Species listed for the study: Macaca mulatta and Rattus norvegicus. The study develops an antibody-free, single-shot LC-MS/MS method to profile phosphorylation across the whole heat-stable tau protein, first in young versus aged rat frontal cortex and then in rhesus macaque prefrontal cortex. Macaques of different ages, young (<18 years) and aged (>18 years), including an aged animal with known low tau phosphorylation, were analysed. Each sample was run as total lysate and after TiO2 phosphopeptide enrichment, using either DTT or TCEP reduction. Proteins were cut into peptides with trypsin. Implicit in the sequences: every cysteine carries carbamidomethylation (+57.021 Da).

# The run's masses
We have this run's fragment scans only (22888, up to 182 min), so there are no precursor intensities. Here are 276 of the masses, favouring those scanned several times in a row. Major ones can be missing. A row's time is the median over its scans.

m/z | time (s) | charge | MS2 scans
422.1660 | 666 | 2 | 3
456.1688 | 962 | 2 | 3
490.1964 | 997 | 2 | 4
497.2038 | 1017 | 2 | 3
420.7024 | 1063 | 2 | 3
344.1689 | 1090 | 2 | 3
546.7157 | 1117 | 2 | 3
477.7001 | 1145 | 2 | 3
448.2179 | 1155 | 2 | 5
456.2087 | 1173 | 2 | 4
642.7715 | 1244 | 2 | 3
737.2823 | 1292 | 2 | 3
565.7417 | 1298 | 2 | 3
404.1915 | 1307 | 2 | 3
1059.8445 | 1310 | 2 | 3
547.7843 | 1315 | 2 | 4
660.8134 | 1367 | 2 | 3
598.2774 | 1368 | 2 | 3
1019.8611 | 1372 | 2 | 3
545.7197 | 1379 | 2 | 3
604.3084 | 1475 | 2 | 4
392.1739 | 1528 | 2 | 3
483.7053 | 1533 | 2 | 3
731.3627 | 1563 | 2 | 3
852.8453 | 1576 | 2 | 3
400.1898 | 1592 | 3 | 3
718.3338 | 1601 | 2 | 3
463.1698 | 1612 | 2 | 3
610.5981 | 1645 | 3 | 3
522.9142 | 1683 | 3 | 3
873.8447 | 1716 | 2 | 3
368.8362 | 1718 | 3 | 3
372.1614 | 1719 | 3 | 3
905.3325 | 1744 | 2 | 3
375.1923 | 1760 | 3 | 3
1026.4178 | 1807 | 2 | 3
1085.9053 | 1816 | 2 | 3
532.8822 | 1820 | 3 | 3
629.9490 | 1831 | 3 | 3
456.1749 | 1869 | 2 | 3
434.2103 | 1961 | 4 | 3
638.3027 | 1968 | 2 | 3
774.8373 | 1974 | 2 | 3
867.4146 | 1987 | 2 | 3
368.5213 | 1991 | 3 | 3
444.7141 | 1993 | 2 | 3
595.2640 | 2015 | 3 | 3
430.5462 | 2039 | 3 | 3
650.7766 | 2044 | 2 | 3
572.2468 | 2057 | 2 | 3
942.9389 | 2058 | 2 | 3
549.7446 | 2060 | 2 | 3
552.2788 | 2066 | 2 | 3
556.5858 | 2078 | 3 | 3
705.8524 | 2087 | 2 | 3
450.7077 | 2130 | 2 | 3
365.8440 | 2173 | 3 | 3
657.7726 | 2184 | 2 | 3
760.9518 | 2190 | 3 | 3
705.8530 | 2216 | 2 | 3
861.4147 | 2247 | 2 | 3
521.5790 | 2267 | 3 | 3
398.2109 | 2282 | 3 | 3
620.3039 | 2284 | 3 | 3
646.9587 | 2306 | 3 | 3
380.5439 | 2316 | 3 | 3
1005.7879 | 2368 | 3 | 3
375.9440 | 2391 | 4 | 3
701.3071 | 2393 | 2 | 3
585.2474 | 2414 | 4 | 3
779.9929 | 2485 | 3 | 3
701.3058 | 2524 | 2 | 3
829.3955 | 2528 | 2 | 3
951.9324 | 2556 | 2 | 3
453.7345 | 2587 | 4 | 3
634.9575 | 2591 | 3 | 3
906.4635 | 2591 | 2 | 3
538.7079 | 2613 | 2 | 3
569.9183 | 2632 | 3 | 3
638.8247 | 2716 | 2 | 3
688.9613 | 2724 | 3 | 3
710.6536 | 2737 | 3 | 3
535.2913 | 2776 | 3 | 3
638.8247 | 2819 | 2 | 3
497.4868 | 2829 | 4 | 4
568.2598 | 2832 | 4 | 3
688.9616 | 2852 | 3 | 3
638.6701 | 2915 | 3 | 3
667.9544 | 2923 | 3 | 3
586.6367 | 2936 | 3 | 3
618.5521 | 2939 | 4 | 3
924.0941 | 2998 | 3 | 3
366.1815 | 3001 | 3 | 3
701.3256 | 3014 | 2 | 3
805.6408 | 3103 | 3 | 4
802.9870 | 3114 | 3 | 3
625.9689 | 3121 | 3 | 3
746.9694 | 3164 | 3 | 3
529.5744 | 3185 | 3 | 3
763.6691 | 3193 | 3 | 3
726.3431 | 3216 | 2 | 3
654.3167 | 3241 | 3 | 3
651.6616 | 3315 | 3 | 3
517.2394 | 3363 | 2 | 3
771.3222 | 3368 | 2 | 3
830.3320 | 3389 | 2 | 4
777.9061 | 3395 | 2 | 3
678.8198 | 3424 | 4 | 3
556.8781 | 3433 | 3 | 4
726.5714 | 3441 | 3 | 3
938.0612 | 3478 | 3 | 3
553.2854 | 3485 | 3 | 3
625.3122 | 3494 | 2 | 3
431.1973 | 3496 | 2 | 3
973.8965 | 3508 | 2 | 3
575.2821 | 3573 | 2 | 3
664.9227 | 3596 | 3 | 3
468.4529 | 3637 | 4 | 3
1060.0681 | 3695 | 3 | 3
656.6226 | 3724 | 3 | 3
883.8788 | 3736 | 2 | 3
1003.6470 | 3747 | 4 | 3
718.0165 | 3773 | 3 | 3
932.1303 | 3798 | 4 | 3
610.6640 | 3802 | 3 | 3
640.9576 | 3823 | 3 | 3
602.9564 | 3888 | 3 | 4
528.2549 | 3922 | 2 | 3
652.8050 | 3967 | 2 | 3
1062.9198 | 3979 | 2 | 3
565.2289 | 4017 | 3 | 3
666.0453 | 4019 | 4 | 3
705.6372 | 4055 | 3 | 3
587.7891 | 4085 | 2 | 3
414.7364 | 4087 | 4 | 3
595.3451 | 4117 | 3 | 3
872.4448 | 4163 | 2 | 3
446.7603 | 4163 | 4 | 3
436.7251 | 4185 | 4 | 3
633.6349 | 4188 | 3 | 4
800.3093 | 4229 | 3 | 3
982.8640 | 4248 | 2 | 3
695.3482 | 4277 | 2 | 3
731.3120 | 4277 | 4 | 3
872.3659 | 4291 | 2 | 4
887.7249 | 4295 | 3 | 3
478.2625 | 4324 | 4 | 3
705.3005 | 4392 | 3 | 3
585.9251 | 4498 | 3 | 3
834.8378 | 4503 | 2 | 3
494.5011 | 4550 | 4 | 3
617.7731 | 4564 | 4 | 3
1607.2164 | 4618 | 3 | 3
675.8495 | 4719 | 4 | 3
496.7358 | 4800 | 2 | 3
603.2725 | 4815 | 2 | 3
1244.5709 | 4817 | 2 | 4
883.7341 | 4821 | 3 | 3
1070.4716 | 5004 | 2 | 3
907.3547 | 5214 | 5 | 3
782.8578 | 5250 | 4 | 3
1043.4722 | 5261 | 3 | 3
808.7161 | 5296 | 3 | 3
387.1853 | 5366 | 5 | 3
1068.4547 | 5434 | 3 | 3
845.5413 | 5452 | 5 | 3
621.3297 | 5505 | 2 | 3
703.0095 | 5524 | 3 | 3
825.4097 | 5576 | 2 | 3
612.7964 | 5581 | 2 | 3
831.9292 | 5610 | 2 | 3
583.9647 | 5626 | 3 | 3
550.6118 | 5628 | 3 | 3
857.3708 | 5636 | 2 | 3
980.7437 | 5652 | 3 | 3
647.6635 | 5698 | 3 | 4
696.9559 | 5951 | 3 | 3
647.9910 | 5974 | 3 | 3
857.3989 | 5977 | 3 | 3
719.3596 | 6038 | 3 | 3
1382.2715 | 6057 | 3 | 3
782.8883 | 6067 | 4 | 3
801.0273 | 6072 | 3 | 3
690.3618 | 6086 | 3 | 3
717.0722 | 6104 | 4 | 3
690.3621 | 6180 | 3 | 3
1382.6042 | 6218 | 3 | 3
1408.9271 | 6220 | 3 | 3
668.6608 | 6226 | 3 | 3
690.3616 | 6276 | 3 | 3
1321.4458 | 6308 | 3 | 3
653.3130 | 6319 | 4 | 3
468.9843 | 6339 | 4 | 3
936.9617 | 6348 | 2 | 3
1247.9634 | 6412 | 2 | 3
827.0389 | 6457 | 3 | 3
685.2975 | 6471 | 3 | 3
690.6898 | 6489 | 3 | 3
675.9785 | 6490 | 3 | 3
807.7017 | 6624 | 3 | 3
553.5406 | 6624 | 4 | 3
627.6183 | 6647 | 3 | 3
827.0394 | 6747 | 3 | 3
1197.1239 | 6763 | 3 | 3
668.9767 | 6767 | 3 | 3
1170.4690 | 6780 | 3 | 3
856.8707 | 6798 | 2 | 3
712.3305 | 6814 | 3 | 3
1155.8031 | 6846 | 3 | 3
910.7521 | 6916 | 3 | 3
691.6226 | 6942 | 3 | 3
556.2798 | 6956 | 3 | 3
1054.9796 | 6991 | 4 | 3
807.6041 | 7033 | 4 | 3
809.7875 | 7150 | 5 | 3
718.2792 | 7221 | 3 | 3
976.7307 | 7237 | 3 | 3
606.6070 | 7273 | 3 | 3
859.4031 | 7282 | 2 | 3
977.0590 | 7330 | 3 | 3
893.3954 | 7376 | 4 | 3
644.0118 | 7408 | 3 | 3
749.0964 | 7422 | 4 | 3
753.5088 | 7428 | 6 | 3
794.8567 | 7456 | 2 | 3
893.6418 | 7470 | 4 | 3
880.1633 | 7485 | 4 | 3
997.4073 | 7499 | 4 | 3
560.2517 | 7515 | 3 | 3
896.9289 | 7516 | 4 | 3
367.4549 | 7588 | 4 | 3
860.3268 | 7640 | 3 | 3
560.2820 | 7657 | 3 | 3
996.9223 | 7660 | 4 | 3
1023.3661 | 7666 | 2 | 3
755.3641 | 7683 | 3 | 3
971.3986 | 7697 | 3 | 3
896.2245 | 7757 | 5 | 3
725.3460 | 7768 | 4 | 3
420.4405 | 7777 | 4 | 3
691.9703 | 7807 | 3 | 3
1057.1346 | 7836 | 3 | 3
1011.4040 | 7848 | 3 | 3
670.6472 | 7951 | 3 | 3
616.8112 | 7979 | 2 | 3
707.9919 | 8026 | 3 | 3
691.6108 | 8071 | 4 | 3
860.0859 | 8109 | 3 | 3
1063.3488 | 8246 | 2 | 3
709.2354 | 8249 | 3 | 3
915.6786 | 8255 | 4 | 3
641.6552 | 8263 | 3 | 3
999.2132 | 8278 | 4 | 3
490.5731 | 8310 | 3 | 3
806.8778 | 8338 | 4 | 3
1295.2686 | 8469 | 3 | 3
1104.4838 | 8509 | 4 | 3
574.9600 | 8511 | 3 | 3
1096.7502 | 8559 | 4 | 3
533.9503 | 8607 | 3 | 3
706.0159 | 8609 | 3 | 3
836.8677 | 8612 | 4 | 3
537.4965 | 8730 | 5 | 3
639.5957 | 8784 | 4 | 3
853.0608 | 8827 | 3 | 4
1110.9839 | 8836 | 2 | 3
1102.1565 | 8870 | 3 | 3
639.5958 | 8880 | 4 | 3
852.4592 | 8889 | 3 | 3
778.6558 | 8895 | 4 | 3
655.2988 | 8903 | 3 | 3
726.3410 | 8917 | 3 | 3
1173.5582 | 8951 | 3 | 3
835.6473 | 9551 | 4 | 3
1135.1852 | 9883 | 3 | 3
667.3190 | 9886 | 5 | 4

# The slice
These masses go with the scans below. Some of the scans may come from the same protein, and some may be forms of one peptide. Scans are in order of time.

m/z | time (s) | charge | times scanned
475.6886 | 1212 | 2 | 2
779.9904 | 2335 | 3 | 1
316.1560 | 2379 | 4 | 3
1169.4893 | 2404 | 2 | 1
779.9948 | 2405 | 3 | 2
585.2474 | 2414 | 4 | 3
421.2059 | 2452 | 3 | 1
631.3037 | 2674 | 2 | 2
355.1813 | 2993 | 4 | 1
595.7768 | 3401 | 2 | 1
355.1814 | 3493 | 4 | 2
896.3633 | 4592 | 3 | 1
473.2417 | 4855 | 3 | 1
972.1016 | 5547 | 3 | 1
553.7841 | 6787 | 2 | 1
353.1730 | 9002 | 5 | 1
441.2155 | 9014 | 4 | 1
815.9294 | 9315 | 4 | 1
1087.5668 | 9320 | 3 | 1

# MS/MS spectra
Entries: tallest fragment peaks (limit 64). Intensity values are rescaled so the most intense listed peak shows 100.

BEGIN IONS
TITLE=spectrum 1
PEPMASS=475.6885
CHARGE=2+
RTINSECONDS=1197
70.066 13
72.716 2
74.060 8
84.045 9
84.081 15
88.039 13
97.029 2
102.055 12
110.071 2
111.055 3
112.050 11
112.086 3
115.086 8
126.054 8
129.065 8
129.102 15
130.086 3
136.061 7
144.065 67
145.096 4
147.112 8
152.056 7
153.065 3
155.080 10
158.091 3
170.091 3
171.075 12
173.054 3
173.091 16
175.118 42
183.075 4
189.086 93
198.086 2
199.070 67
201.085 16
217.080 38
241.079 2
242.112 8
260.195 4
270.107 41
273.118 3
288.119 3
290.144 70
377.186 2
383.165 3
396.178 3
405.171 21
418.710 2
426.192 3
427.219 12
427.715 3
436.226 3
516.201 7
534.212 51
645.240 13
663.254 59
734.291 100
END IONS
Best match: DTAEEDDR (0.99)
Protein: Protein bassoon (Bsn, O88778, Rattus norvegicus)
Peak annotations: 74.06 = T immonium, 84.05 = E-H2O immonium, 88.04 = a1, 102.06 = E immonium, 112.09 = R-NH3 immonium, 145.10 = int. TA-CO, 155.08 = int. TA-H2O, 158.09 = y1-NH3, 173.09 = int. TA, 175.12 = y1, 183.08 = int. AE-H2O, 189.09 = a2, 199.07 = b2-H2O, 201.09 = int. AE, 217.08 = b2, 270.11 = b3-H2O, 273.12 = y2-NH3, 288.12 = b3, 290.14 = y2, 405.17 = y3, 516.20 = y4-H2O, 534.21 = y4, 645.24 = y5-H2O, 663.25 = y5, 734.29 = y6

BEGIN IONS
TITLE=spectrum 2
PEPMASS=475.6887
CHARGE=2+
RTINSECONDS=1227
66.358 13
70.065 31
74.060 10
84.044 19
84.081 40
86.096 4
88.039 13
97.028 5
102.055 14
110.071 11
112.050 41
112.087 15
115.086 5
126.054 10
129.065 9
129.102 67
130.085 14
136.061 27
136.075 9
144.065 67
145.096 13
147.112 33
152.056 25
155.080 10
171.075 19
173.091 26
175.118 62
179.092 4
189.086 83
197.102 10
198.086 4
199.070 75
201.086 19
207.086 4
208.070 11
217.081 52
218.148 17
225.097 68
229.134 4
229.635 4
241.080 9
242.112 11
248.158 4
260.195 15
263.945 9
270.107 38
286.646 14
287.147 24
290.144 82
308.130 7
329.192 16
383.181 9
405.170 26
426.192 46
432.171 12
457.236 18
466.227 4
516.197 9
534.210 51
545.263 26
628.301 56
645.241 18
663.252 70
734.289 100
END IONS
Same precursor as scan 1. Recurring here: scan 1's b2, y1, y2, y3, y4, y5 and y6.
Best match: DTAEEDDR (0.99)
Protein: Protein bassoon (Bsn, O88778, Rattus norvegicus)
Peak annotations: 74.06 = T immonium, 84.04 = E-H2O immonium, 88.04 = a1, 102.06 = E immonium, 112.09 = R-NH3 immonium, 145.10 = int. TA-CO, 155.08 = int. TA-H2O, 173.09 = int. TA, 175.12 = y1, 189.09 = a2, 199.07 = b2-H2O, 201.09 = int. AE, 217.08 = b2, 270.11 = b3-H2O, 290.14 = y2, 405.17 = y3, 516.20 = y4-H2O, 534.21 = y4, 645.24 = y5-H2O, 663.25 = y5, 734.29 = y6

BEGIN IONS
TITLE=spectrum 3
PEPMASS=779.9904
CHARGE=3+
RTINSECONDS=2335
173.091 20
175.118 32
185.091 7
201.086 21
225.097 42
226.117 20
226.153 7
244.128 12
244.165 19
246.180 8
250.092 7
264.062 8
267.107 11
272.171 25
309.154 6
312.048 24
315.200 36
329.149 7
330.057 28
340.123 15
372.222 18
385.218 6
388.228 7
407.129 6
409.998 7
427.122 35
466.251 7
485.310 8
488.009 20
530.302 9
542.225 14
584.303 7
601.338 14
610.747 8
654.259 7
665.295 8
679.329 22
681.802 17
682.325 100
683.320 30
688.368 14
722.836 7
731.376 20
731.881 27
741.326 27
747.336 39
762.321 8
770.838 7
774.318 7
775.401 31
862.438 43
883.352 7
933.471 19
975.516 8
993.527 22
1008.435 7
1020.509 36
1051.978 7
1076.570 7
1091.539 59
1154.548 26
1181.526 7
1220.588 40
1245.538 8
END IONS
Best match: HSDS[Phospho]GSDSKHEASASSSAAAAAAR (0.40) / HSDSGS[Phospho]DSKHEASASSSAAAAAAR (0.30) / HSDSGSDS[Phospho]KHEASASSSAAAAAAR (0.20)
The fragments leave the site open.
Protein: Protein bassoon (Bsn, O88778, Rattus norvegicus)
Peak annotations (first sequence): 173.09 = int. EA-CO, 175.12 = y1, 201.09 = int. EA, 225.10 = b2, 267.11 = int. HE, 340.12 = b3, 388.23 = y4, 427.12 = b8(2+), 530.30 = y6, 601.34 = y7, 610.75 = b12-H3PO4(2+), 654.26 = b13-H3PO4(2+), 679.33 = y15(2+), 688.37 = y8, 747.34 = p-H3PO4(3+), 774.32 = p-NH3(3+), 775.40 = y9, 862.44 = y10, 883.35 = b9-H3PO4, 933.47 = y11, 1020.51 = y12, 1051.98 = y23-H3PO4(2+), 1091.54 = y13, 1220.59 = y14

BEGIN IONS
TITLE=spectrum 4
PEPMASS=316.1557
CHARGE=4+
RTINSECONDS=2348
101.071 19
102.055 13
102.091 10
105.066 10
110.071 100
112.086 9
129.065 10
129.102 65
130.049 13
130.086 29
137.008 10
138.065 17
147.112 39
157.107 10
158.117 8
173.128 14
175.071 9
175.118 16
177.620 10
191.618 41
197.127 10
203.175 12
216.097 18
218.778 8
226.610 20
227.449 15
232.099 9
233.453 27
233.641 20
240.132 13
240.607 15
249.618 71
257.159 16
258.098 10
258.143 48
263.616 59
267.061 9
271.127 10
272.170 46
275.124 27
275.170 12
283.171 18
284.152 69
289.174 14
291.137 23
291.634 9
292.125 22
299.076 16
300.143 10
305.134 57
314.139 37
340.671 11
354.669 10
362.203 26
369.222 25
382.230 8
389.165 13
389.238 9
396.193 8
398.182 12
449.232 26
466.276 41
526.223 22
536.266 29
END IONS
Best match: HHGGHTVSSSQK (0.99)
Protein: Protein bassoon (Bsn, O88778, Rattus norvegicus)
Peak annotations: 101.07 = Q immonium, 110.07 = H immonium, 129.10 = y1-H2O, 130.09 = y1-NH3, 138.07 = b2(2+), 147.11 = y1, 257.16 = y2-H2O, 258.14 = y2-NH3, 263.62 = b5(2+), 275.12 = b2, 275.17 = y2, 305.13 = b6-H2O(2+), 314.14 = b6(2+), 354.67 = b7-H2O(2+), 362.20 = y3, 389.17 = b4, 398.18 = b8-H2O(2+), 449.23 = y4, 526.22 = b5, 536.27 = y5

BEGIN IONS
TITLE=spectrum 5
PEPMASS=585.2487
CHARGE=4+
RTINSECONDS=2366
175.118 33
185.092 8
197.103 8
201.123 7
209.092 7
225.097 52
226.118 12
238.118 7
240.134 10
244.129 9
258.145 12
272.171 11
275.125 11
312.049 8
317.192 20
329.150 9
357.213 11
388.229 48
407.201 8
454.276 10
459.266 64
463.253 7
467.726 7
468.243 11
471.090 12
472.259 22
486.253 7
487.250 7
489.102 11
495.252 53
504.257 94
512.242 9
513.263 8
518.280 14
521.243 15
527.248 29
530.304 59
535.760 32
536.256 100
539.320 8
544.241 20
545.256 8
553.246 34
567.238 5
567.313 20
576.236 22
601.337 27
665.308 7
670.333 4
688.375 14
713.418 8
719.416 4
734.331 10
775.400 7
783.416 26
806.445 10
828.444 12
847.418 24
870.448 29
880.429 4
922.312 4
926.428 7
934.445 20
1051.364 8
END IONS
Best match: HSDSGS[Phospho]DSKHEASASSSAAAAAAR (0.25) / HSDS[Phospho]GSDSKHEASASSSAAAAAAR (0.20) / HSDSGSDS[Phospho]KHEASASSSAAAAAAR (0.15) / HSDSGSDSKHEAS[Phospho]ASSSAAAAAAR (0.10)
The fragments leave the site open.
Protein: Protein bassoon (Bsn, O88778, Rattus norvegicus), if the peptide is right
Peak annotations (first sequence): 175.12 = y1, 197.10 = a2, 225.10 = b2, 317.19 = y3, 388.23 = y4, 459.27 = y5, 530.30 = y6, 601.34 = y7, 688.38 = y8, 775.40 = y9

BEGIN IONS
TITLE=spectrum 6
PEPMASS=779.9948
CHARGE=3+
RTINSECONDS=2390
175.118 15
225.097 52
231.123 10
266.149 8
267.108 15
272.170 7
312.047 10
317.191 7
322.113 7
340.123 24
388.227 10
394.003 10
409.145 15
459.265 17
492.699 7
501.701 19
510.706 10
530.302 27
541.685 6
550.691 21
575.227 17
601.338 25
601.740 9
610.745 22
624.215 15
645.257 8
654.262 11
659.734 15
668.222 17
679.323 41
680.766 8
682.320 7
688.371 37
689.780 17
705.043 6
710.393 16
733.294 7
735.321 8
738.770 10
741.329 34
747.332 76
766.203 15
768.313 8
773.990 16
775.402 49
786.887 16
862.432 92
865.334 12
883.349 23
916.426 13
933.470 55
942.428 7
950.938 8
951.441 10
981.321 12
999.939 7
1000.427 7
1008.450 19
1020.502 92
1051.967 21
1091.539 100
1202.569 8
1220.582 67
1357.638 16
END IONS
Best match: HSDS[Phospho]GSDSKHEASASSSAAAAAAR (0.95) / HSDSGS[Phospho]DSKHEASASSSAAAAAAR (0.05)
The fragments leave the site open.
Protein: Protein bassoon (Bsn, O88778, Rattus norvegicus)
Peak annotations (first sequence): 175.12 = y1, 225.10 = b2, 267.11 = int. HE, 317.19 = y3, 322.11 = b3-H2O, 340.12 = b3, 388.23 = y4, 409.15 = b4-H3PO4, 459.27 = y5, 510.71 = b10-H3PO4(2+), 530.30 = y6, 550.69 = b10-H2O(2+), 575.23 = b11-H3PO4(2+), 601.34 = y7, 610.75 = b12-H3PO4(2+), 624.22 = b11(2+), 654.26 = b13-H3PO4(2+), 659.73 = b12(2+), 668.22 = b7-H3PO4, 679.32 = y15(2+), 688.37 = y8, 689.78 = b14-H3PO4(2+), 733.29 = b15-H3PO4(2+), 738.77 = b14(2+), 747.33 = p-H3PO4(3+), 766.20 = b7, 773.99 = p-H2O(3+), 775.40 = y9, 786.89 = y17(2+), 862.43 = y10, 883.35 = b9-H3PO4, 916.43 = y20(2+), 933.47 = y11, 950.94 = y21-H3PO4(2+), 951.44 = y21-H3PO4(2+) isotope, 981.32 = b9, 1008.45 = y22-H3PO4(2+), 1020.50 = y12, 1051.97 = y23-H3PO4(2+), 1091.54 = y13, 1202.57 = y14-H2O, 1220.58 = y14, 1357.64 = y15

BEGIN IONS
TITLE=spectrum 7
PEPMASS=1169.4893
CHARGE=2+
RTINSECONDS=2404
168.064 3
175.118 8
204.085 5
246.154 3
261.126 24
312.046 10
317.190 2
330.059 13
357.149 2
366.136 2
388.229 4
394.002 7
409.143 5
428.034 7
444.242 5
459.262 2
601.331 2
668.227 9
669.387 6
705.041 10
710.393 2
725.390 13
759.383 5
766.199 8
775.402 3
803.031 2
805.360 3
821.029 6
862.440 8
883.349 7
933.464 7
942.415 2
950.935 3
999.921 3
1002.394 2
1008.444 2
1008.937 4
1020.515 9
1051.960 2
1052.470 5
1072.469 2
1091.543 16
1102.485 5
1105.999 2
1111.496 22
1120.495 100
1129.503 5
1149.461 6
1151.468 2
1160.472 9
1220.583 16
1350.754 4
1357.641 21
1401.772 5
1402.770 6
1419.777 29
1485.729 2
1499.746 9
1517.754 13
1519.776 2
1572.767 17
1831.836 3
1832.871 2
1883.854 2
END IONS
The same neutral mass as scan 6, at another charge and at about the same time. Recurring here: that scan's y7, y9, y10, y11, y12, y13, y14 and y15.
Best match: HSDS[Phospho]GSDSKHEASASSSAAAAAAR (0.95) / HSDSGS[Phospho]DSKHEASASSSAAAAAAR (0.05)
The fragments leave the site open.
Protein: Protein bassoon (Bsn, O88778, Rattus norvegicus)
Peak annotations (first sequence): 175.12 = y1, 246.15 = y2, 317.19 = y3, 388.23 = y4, 409.14 = b4-H3PO4, 459.26 = y5, 601.33 = y7, 668.23 = b7-H3PO4, 766.20 = b7, 775.40 = y9, 862.44 = y10, 883.35 = b9-H3PO4, 933.46 = y11, 950.94 = y21-H3PO4(2+), 999.92 = y21(2+), 1002.39 = b21-H2O(2+), 1008.44 = y22-H3PO4(2+), 1008.94 = y22-H3PO4(2+) isotope, 1020.52 = y12, 1051.96 = y23-H3PO4(2+), 1052.47 = y23-H3PO4(2+) isotope, 1091.54 = y13, 1120.50 = p-H3PO4(2+), 1149.46 = b11-H3PO4, 1160.47 = p-H2O(2+), 1220.58 = y14, 1357.64 = y15, 1485.73 = y16, 1572.77 = y17, 1831.84 = y20

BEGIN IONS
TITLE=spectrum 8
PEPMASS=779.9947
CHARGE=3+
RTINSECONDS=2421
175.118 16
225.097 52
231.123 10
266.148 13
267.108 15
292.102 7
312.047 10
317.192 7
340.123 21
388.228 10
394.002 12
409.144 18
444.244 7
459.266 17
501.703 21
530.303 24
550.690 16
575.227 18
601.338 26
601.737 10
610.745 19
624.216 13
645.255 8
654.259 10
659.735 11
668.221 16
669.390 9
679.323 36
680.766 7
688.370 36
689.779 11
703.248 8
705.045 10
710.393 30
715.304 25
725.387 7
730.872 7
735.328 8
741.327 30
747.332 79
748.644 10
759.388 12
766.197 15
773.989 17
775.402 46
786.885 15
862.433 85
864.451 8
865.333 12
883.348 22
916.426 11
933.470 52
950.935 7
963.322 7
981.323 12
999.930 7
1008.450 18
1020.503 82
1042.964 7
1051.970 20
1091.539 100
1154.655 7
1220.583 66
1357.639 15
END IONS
Same precursor as scan 6. Shared peaks include scan 6's y11, y12, y13, y14, y15, y15(2+), y17(2+) and y20(2+).
Best match: HSDS[Phospho]GSDSKHEASASSSAAAAAAR (0.90) / HSDSGS[Phospho]DSKHEASASSSAAAAAAR (0.05)
The fragments leave the site open.
Protein: Protein bassoon (Bsn, O88778, Rattus norvegicus)
Peak annotations (first sequence): 175.12 = y1, 225.10 = b2, 267.11 = int. HE, 317.19 = y3, 340.12 = b3, 388.23 = y4, 409.14 = b4-H3PO4, 459.27 = y5, 530.30 = y6, 550.69 = b10-H2O(2+), 575.23 = b11-H3PO4(2+), 601.34 = y7, 610.75 = b12-H3PO4(2+), 624.22 = b11(2+), 654.26 = b13-H3PO4(2+), 659.74 = b12(2+), 668.22 = b7-H3PO4, 679.32 = y15(2+), 688.37 = y8, 689.78 = b14-H3PO4(2+), 703.25 = b13(2+), 747.33 = p-H3PO4(3+), 766.20 = b7, 773.99 = p-H2O(3+), 775.40 = y9, 786.89 = y17(2+), 862.43 = y10, 883.35 = b9-H3PO4, 916.43 = y20(2+), 933.47 = y11, 950.94 = y21-H3PO4(2+), 963.32 = b9-H2O, 981.32 = b9, 999.93 = y21(2+), 1008.45 = y22-H3PO4(2+), 1020.50 = y12, 1051.97 = y23-H3PO4(2+), 1091.54 = y13, 1220.58 = y14, 1357.64 = y15

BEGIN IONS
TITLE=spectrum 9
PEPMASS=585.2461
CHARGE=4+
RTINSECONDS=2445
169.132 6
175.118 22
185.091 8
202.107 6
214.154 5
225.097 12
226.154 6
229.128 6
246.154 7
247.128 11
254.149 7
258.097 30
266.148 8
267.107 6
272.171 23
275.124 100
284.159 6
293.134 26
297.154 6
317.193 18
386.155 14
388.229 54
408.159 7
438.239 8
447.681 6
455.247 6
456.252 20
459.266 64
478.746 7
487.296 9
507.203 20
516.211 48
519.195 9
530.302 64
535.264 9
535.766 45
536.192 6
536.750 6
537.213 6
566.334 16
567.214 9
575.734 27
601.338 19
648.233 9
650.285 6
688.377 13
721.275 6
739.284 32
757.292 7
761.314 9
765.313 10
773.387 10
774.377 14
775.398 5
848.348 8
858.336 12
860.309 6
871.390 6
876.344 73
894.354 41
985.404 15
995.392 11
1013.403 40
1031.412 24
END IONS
Best match: HSDSGS[Phospho]DSKHEASASSSAAAAAAR (0.25) / HSDS[Phospho]GSDSKHEASASSSAAAAAAR (0.20) / HSDSGSDS[Phospho]KHEASASSSAAAAAAR (0.15) / HSDSGSDSKHEAS[Phospho]ASSSAAAAAAR (0.10)
The fragments leave the site open.
Protein: Protein bassoon (Bsn, O88778, Rattus norvegicus), if the peptide is right
Peak annotations (first sequence): 175.12 = y1, 225.10 = b2, 229.13 = y2-NH3, 246.15 = y2, 317.19 = y3, 388.23 = y4, 459.27 = y5, 530.30 = y6, 601.34 = y7, 688.38 = y8, 775.40 = y9, 860.31 = b17-H2O(2+)

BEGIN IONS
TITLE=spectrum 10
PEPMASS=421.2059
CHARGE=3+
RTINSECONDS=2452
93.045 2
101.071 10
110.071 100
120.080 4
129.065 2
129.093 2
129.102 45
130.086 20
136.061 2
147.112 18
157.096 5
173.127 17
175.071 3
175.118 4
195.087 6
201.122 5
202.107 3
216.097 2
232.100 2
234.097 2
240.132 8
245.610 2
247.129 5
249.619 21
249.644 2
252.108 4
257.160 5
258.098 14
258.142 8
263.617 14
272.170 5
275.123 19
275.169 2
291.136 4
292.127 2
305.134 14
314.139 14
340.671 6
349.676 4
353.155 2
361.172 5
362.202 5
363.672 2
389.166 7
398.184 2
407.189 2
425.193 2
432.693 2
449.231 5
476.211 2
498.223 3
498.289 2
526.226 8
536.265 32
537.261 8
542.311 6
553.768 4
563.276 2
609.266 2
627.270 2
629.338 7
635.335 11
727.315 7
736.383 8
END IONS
Same neutral mass as scan 4, at another charge, but 2 min later. The peaks in common include scan 4's b5, b5(2+), b6(2+), y1, y2, y3, y4 and y5.
Best match: HHGGHTVSSSQK (0.99)
Protein: Protein bassoon (Bsn, O88778, Rattus norvegicus)
Peak annotations: 101.07 = Q immonium, 110.07 = H immonium, 129.10 = y1-H2O, 130.09 = y1-NH3, 147.11 = y1, 173.13 = int. TV-CO, 175.07 = int. SS, 195.09 = b4(2+), 201.12 = int. TV, 216.10 = int. SQ, 247.13 = a2, 252.11 = int. HGG, 257.16 = y2-H2O, 258.14 = y2-NH3, 263.62 = b5(2+), 275.12 = b2, 275.17 = y2, 305.13 = b6-H2O(2+), 314.14 = b6(2+), 353.16 = int. GGHT, 361.17 = a4, 362.20 = y3, 363.67 = b7(2+), 389.17 = b4, 398.18 = b8-H2O(2+), 407.19 = b8(2+), 449.23 = y4, 526.23 = b5, 536.27 = y5, 553.77 = y11-H2O(2+), 609.27 = b6-H2O, 627.27 = b6, 635.34 = y6, 736.38 = y7

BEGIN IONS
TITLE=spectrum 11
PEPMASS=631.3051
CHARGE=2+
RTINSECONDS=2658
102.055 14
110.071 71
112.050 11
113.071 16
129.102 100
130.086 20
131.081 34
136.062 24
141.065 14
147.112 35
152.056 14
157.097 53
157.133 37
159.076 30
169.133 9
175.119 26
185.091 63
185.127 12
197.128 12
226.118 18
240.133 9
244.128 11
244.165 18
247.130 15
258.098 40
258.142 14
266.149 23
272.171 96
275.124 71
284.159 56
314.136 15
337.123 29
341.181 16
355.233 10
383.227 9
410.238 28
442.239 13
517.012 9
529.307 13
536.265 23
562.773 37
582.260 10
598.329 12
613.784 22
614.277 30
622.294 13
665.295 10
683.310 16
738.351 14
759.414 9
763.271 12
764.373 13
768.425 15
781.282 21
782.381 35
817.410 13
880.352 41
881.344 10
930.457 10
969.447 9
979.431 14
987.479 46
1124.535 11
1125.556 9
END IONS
The same neutral mass as scan 10, at another charge, but 3 min later. Shared peaks include that scan's b2, b6(2+), y1 and y5.
Best match: HHGGHTVSSSQK (0.99)
Protein: Protein bassoon (Bsn, O88778, Rattus norvegicus)
Peak annotations: 110.07 = H immonium, 129.10 = y1-H2O, 130.09 = y1-NH3, 147.11 = y1, 247.13 = a2, 258.14 = y2-NH3, 275.12 = b2, 314.14 = b6(2+), 536.27 = y5, 562.77 = y11(2+), 622.29 = p-H2O(2+), 930.46 = y9, 987.48 = y10, 1124.54 = y11

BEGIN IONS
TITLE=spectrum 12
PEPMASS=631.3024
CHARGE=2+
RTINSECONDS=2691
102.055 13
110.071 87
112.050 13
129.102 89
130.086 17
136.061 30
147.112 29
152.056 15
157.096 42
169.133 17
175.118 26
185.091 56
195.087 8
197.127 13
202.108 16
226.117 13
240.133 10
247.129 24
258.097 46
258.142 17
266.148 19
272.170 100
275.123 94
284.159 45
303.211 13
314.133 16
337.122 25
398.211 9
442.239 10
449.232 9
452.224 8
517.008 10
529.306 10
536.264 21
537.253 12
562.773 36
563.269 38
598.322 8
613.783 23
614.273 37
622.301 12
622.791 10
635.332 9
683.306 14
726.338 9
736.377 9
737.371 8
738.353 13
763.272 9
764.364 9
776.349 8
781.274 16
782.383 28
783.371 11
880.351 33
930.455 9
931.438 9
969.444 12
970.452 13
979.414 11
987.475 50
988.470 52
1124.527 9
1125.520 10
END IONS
Same neutral mass as scan 4, at another charge, but 6 min later. Shared peaks include that scan's b2, y1, y4 and y5.
Best match: HHGGHTVSSSQK (0.90)
Protein: Protein bassoon (Bsn, O88778, Rattus norvegicus)
Peak annotations: 110.07 = H immonium, 129.10 = y1-H2O, 130.09 = y1-NH3, 147.11 = y1, 247.13 = a2, 258.14 = y2-NH3, 275.12 = b2, 314.13 = b3-H2O, 449.23 = y4, 536.26 = y5, 562.77 = y11(2+), 622.30 = p-H2O(2+), 622.79 = p-NH3(2+), 635.33 = y6, 726.34 = b7, 736.38 = y7, 930.46 = y9, 970.45 = y10-NH3, 987.48 = y10, 1124.53 = y11

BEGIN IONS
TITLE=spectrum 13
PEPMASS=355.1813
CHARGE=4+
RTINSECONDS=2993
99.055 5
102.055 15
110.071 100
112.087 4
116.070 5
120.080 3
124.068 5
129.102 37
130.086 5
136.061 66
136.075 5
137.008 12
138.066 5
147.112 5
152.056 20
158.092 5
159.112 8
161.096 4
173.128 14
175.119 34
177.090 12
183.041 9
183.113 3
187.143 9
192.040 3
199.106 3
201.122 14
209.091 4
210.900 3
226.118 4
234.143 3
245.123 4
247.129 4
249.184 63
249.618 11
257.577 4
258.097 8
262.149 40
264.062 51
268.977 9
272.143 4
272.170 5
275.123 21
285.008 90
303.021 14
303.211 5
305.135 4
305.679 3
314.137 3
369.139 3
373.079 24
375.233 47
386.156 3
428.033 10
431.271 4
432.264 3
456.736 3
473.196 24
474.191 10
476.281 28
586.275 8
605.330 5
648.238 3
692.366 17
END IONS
Relative to scan 10, the neutral mass is about 156.10 Da heavier. The peaks in common include that scan's b2 and b6(2+). Shifted by that mass: that scan's y1 to 303.21 (y2 here), y2 to 431.27 (y3 here), y4 to 605.33 (y5 here), y5 to 692.37 (y6 here).
Best match: HHGGHTVSSSQKR (0.99)
Protein: Protein bassoon (Bsn, O88778, Rattus norvegicus)
Peak annotations: 110.07 = H immonium, 112.09 = R-NH3 immonium, 138.07 = b2(2+), 158.09 = y1-NH3, 175.12 = y1, 247.13 = a2, 275.12 = b2, 303.21 = y2, 305.14 = b6-H2O(2+), 314.14 = b6(2+), 431.27 = y3, 605.33 = y5, 692.37 = y6

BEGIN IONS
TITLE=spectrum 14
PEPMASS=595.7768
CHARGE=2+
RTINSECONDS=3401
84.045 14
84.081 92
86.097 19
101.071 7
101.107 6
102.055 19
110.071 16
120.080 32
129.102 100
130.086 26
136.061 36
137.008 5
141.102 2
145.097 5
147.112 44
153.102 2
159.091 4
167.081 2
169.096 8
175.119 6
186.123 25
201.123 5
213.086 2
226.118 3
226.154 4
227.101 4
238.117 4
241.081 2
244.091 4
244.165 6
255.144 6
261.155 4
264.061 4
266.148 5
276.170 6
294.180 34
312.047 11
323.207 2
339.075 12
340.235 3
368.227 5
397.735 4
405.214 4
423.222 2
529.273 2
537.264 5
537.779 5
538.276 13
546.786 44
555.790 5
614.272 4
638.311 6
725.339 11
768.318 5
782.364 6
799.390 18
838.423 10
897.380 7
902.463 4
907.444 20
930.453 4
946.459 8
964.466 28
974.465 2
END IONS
Best match: KGS[Phospho]LSTNEFK (0.99)
Protein: S100 calcium binding protein A13 (S100a13, A0ABK0L907, Rattus norvegicus)
Peak annotations: 84.05 = E-H2O immonium, 84.08 = K-NH3 immonium, 86.10 = L/I immonium, 101.11 = a1, 102.06 = E immonium, 120.08 = F immonium, 129.10 = y1-H2O, 130.09 = y1-NH3, 147.11 = y1, 169.10 = b2-NH3, 186.12 = b2, 201.12 = int. LS, 244.09 = int. NE, 255.14 = b3-H3PO4, 276.17 = y2-H2O, 294.18 = y2, 368.23 = b4-H3PO4, 405.21 = y3-H2O, 423.22 = y3, 537.26 = y4, 546.79 = p-H3PO4(2+), 638.31 = y5, 725.34 = y6, 768.32 = b7, 799.39 = b8-H3PO4, 838.42 = y7, 907.44 = y8-H3PO4, 946.46 = b9-H3PO4, 964.47 = y9-H3PO4

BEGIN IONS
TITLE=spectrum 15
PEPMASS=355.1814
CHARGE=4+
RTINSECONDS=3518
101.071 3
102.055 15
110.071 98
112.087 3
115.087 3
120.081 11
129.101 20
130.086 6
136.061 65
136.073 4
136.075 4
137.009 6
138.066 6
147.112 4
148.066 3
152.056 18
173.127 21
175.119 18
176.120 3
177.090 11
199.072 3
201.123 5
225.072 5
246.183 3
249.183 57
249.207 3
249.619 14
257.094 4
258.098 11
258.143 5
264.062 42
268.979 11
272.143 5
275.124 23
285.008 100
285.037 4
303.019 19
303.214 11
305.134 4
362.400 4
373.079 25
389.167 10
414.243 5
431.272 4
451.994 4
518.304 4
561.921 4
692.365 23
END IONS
Same precursor as scan 13, but 9 min later. Recurring here: that scan's b2, b2(2+), y1, y2, y3 and y6.
Best match: HHGGHTVSSSQKR (0.99)
Protein: Protein bassoon (Bsn, O88778, Rattus norvegicus)
Peak annotations: 101.07 = Q immonium, 110.07 = H immonium, 112.09 = R-NH3 immonium, 138.07 = b2(2+), 175.12 = y1, 275.12 = b2, 303.21 = y2, 305.13 = b6-H2O(2+), 389.17 = b4, 414.24 = y3-NH3, 431.27 = y3, 518.30 = y4, 692.37 = y6

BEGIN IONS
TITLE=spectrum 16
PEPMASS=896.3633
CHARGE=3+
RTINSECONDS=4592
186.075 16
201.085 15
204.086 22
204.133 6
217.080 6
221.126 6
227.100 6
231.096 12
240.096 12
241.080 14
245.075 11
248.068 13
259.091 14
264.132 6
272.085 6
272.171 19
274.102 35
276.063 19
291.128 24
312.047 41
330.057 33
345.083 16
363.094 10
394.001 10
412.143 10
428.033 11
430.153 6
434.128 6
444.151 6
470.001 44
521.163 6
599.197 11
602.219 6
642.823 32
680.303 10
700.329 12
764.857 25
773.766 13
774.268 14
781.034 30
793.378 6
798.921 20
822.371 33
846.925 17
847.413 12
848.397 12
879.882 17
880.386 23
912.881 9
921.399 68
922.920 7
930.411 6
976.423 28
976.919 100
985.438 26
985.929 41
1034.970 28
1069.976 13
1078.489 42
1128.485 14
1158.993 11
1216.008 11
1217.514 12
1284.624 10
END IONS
Best match: SADCSVQT[Phospho]DDEDNAEWEQPVRR (0.99)
Protein: Protein bassoon (Bsn, O88778, Rattus norvegicus)
Peak annotations: 274.10 = b3, 345.08 = int. DCS-H2O, 363.09 = int. DCS, 430.15 = int. EDNA, 434.13 = b4, 521.16 = b5, 602.22 = b6-H2O, 642.82 = y10(2+), 700.33 = y11(2+), 764.86 = y12(2+), 822.37 = y13(2+), 879.88 = y14(2+), 880.39 = y14(2+) isotope, 921.40 = y15-H3PO4(2+), 985.44 = y16-H3PO4(2+), 1034.97 = y17-H3PO4(2+), 1078.49 = y18-H3PO4(2+), 1216.01 = y20-H3PO4(2+)

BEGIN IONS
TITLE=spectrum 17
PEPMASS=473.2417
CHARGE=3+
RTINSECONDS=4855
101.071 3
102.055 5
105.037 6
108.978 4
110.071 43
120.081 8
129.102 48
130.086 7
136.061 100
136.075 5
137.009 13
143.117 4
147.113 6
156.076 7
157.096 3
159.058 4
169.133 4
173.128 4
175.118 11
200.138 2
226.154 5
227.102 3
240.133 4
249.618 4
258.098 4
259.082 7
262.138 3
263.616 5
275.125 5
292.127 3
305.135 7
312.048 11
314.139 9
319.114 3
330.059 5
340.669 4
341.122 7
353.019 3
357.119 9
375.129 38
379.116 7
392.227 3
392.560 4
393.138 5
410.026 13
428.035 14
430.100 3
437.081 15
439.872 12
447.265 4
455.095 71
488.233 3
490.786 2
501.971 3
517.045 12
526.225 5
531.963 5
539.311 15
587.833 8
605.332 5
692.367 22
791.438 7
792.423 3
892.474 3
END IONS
The same neutral mass as scan 15, in a different charge state, but 22 min later. The peaks in common include scan 15's b2, y1 and y6.
Best match: HHGGHTVSSSQKR (0.99)
Protein: Protein bassoon (Bsn, O88778, Rattus norvegicus)
Peak annotations: 101.07 = Q immonium, 110.07 = H immonium, 175.12 = y1, 263.62 = b5(2+), 275.13 = b2, 305.14 = b6-H2O(2+), 314.14 = b6(2+), 526.23 = b5, 605.33 = y5, 692.37 = y6, 791.44 = y7, 892.47 = y8

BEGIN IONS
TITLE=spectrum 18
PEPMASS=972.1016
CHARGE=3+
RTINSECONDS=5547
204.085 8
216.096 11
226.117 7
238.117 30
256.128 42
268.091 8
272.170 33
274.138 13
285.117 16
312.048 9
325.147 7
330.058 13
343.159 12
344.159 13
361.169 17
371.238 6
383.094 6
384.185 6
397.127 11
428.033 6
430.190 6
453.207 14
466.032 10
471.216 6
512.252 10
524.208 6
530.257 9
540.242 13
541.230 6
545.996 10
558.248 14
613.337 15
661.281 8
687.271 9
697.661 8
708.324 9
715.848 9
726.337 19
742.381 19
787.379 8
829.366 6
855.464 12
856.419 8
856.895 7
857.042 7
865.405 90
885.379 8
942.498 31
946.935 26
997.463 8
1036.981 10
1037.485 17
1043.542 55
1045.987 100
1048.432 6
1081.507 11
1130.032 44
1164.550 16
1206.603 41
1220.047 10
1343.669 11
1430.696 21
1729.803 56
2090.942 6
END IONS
Best match: SSVSQS[Phospho]PAPTYPSDSHYTSLEQNVPR (0.99)
Protein: Protein bassoon (Bsn, O88778, Rattus norvegicus)
Peak annotations: 216.10 = int. SQ, 256.13 = b3-H2O, 272.17 = y2, 274.14 = b3, 343.16 = b4-H2O, 361.17 = b4, 371.24 = y3, 383.09 = int. SQS[Phospho], 471.22 = b5-H2O, 524.21 = int. PSDSH, 530.26 = int. PAPTY, 558.25 = b6-H3PO4, 613.34 = y5, 661.28 = int. PTYPSD, 687.27 = int. PSDSHY, 715.85 = y12(2+), 726.34 = b8-H3PO4, 742.38 = y6, 855.46 = y7, 856.90 = y15-NH3(2+), 865.41 = y15(2+), 942.50 = y8, 946.94 = y16(2+), 997.46 = y17(2+), 1036.98 = y18-H2O(2+), 1037.49 = y18-H2O(2+) isotope, 1043.54 = y9, 1045.99 = y18(2+), 1081.51 = y19(2+), 1130.03 = y20(2+), 1164.55 = y21-H3PO4(2+), 1206.60 = y10, 1343.67 = y11, 1430.70 = y12, 1729.80 = y15

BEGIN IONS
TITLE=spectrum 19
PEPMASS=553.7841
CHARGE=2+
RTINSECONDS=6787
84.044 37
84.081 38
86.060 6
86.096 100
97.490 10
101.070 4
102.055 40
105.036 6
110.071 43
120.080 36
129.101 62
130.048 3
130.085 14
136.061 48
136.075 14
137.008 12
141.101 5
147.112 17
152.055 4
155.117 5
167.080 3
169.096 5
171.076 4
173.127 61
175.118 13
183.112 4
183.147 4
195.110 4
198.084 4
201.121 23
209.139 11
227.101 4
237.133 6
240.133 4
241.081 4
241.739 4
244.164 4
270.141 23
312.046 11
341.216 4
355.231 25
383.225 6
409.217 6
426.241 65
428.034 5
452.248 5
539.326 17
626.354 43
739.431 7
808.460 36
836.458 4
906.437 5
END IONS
Best match: SLS[Phospho]LSLPGPR (0.99)
Protein: 3',5'-cyclic-AMP phosphodiesterase 4A (Pde4a, P54748, Rattus norvegicus)
Peak annotations: 86.10 = L/I immonium, 173.13 = a2, 175.12 = y1, 183.11 = b2-H2O, 201.12 = b2, 270.14 = b3-H3PO4, 383.23 = b4-H3PO4, 409.22 = y4-NH3, 426.24 = y4, 539.33 = y5, 626.35 = y6, 739.43 = y7, 808.46 = y8-H3PO4, 906.44 = y8

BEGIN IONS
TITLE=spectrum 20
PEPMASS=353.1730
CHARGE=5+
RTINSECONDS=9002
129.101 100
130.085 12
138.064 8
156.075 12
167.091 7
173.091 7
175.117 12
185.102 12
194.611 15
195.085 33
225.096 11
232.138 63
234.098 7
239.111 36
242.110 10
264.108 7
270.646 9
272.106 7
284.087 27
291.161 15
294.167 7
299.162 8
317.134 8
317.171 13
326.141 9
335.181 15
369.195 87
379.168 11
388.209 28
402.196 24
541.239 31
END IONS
Best match: HTSAKEHRHHGDHGR (0.90)
Protein: Protein bassoon (Bsn, O88778, Rattus norvegicus)
Peak annotations: 167.09 = int. HG-CO, 175.12 = y1, 185.10 = y3(2+), 195.09 = int. HG, 232.14 = y2, 234.10 = y4-NH3(2+), 239.11 = b2, 326.14 = b3, 369.20 = y3, 379.17 = b4-H2O, 541.24 = y5

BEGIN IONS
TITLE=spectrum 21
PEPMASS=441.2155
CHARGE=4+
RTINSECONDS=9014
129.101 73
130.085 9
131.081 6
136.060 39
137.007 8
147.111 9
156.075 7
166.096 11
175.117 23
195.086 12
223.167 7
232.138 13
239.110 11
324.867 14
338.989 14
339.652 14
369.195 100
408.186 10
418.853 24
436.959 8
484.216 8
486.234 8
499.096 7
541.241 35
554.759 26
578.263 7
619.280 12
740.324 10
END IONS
Same neutral mass as scan 20, at another charge and at about the same time. Recurring here: that scan's b2, y1, y2, y3 and y5.
Best match: HTSAKEHRHHGDHGR (0.99)
Protein: Protein bassoon (Bsn, O88778, Rattus norvegicus)
Peak annotations: 175.12 = y1, 195.09 = int. HG, 232.14 = y2, 239.11 = b2, 339.65 = y6(2+), 369.20 = y3, 408.19 = y7(2+), 484.22 = y4, 486.23 = y8(2+), 541.24 = y5, 554.76 = y9(2+), 619.28 = y10(2+)

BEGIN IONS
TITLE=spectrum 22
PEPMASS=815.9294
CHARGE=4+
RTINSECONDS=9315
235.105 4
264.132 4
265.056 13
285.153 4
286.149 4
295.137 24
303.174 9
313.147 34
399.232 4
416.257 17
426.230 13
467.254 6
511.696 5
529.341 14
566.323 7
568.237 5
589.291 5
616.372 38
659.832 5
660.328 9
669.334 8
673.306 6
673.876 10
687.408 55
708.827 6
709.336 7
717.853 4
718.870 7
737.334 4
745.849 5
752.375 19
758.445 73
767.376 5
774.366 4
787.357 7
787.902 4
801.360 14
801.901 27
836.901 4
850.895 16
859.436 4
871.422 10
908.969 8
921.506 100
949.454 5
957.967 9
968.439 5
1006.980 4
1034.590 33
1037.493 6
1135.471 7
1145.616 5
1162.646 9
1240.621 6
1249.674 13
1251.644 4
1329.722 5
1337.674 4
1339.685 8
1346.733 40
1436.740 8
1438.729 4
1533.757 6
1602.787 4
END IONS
Best match: TLPS[Phospho]PPPEEAHLPLAGQVPSQLYAASLLQR (0.80) / T[Phospho]LPSPPPEEAHLPLAGQVPSQLYAASLLQR (0.05)
The fragments leave the site open.
Protein: Protein bassoon (Bsn, O88778, Rattus norvegicus)
Peak annotations (first sequence): 235.11 = int. YA, 265.06 = int. PS[Phospho], 285.15 = int. GQV, 286.15 = y2-NH3, 295.14 = int. PSQ-H2O, 303.17 = y2, 313.15 = int. PSQ, 399.23 = y3-NH3, 416.26 = y3, 426.23 = int. PSQL, 467.25 = int. PLAGQ, 529.34 = y4, 566.32 = int. PLAGQV, 589.29 = int. PSQLY, 616.37 = y5, 660.33 = int. PSQLYA, 687.41 = y6, 758.45 = y7, 859.44 = b17-H3PO4(2+), 908.97 = b18-H3PO4(2+), 921.51 = y8, 949.45 = b18-NH3(2+), 957.97 = b18(2+), 1034.59 = y9, 1145.62 = y10-NH3, 1162.65 = y10, 1249.67 = y11, 1346.73 = y12

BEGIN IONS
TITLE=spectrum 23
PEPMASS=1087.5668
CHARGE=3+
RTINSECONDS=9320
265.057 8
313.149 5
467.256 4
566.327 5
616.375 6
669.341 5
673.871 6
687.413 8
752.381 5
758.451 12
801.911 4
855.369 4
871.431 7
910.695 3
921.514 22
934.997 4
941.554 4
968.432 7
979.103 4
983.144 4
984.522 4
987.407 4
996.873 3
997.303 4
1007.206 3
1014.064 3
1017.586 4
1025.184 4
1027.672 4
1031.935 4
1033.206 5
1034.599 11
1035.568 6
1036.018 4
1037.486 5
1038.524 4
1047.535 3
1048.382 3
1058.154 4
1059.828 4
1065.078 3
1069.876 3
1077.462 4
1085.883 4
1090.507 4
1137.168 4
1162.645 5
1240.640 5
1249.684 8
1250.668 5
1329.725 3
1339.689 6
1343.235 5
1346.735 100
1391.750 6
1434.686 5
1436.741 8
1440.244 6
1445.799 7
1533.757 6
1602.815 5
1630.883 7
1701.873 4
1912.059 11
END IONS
Best match: TLPS[Phospho]PPPEEAHLPLAGQVPSQLYAASLLQR (0.80) / T[Phospho]LPSPPPEEAHLPLAGQVPSQLYAASLLQR (0.10)
The fragments leave the site open.
Protein: Protein bassoon (Bsn, O88778, Rattus norvegicus)
Peak annotations (first sequence): 265.06 = int. PS[Phospho], 313.15 = int. PSQ, 467.26 = int. PLAGQ, 566.33 = int. PLAGQV, 616.38 = y5, 673.87 = y12(2+), 687.41 = y6, 758.45 = y7, 921.51 = y8, 1034.60 = y9, 1162.65 = y10, 1249.68 = y11, 1329.73 = y12-NH3, 1343.24 = y25(2+), 1346.74 = y12, 1391.75 = y26(2+), 1445.80 = y13, 1630.88 = y15, 1912.06 = y18

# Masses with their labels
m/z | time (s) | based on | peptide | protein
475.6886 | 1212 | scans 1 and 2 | DTAEEDDR | Bsn
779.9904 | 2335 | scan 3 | HSDS[Phospho]GSDSKHEASASSSAAAAAAR (site uncertain) | Bsn
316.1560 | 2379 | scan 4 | HHGGHTVSSSQK | Bsn
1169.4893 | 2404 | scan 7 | HSDS[Phospho]GSDSKHEASASSSAAAAAAR (site uncertain) | Bsn
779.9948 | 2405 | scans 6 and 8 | HSDS[Phospho]GSDSKHEASASSSAAAAAAR (site uncertain) | Bsn
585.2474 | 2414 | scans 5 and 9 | HSDSGS[Phospho]DSKHEASASSSAAAAAAR (only a guess) | Bsn, if the peptide is right
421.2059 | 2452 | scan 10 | HHGGHTVSSSQK | Bsn
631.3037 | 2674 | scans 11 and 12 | HHGGHTVSSSQK | Bsn
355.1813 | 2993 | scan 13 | HHGGHTVSSSQKR | Bsn
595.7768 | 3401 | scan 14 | KGS[Phospho]LSTNEFK | S100a13
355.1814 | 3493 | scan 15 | HHGGHTVSSSQKR | Bsn
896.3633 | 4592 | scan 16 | SADCSVQT[Phospho]DDEDNAEWEQPVRR | Bsn
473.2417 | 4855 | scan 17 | HHGGHTVSSSQKR | Bsn
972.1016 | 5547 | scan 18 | SSVSQS[Phospho]PAPTYPSDSHYTSLEQNVPR | Bsn
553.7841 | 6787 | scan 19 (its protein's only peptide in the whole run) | SLS[Phospho]LSLPGPR | Pde4a (rests on one peptide)
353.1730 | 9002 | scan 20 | HTSAKEHRHHGDHGR | Bsn
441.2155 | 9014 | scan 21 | HTSAKEHRHHGDHGR | Bsn
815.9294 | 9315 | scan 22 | TLPS[Phospho]PPPEEAHLPLAGQVPSQLYAASLLQR (site uncertain) | Bsn
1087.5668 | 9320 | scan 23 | TLPS[Phospho]PPPEEAHLPLAGQVPSQLYAASLLQR (site uncertain) | Bsn

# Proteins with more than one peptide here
- Scans 1, 2, 3, 4, 6, 7, 8, 10, 11, 12, 13, 15, 16, 17, 18, 20, 21, 22 and 23: 8 peptides of Protein bassoon (Bsn, O88778, Rattus norvegicus). These scans cover residues 2601-2622, 2630-2653, 2890-2919, 3198-3223, 3424-3431, 3592-3604 and 3633-3647 of its 3938 residues. Scans 5 and 9 may belong here too.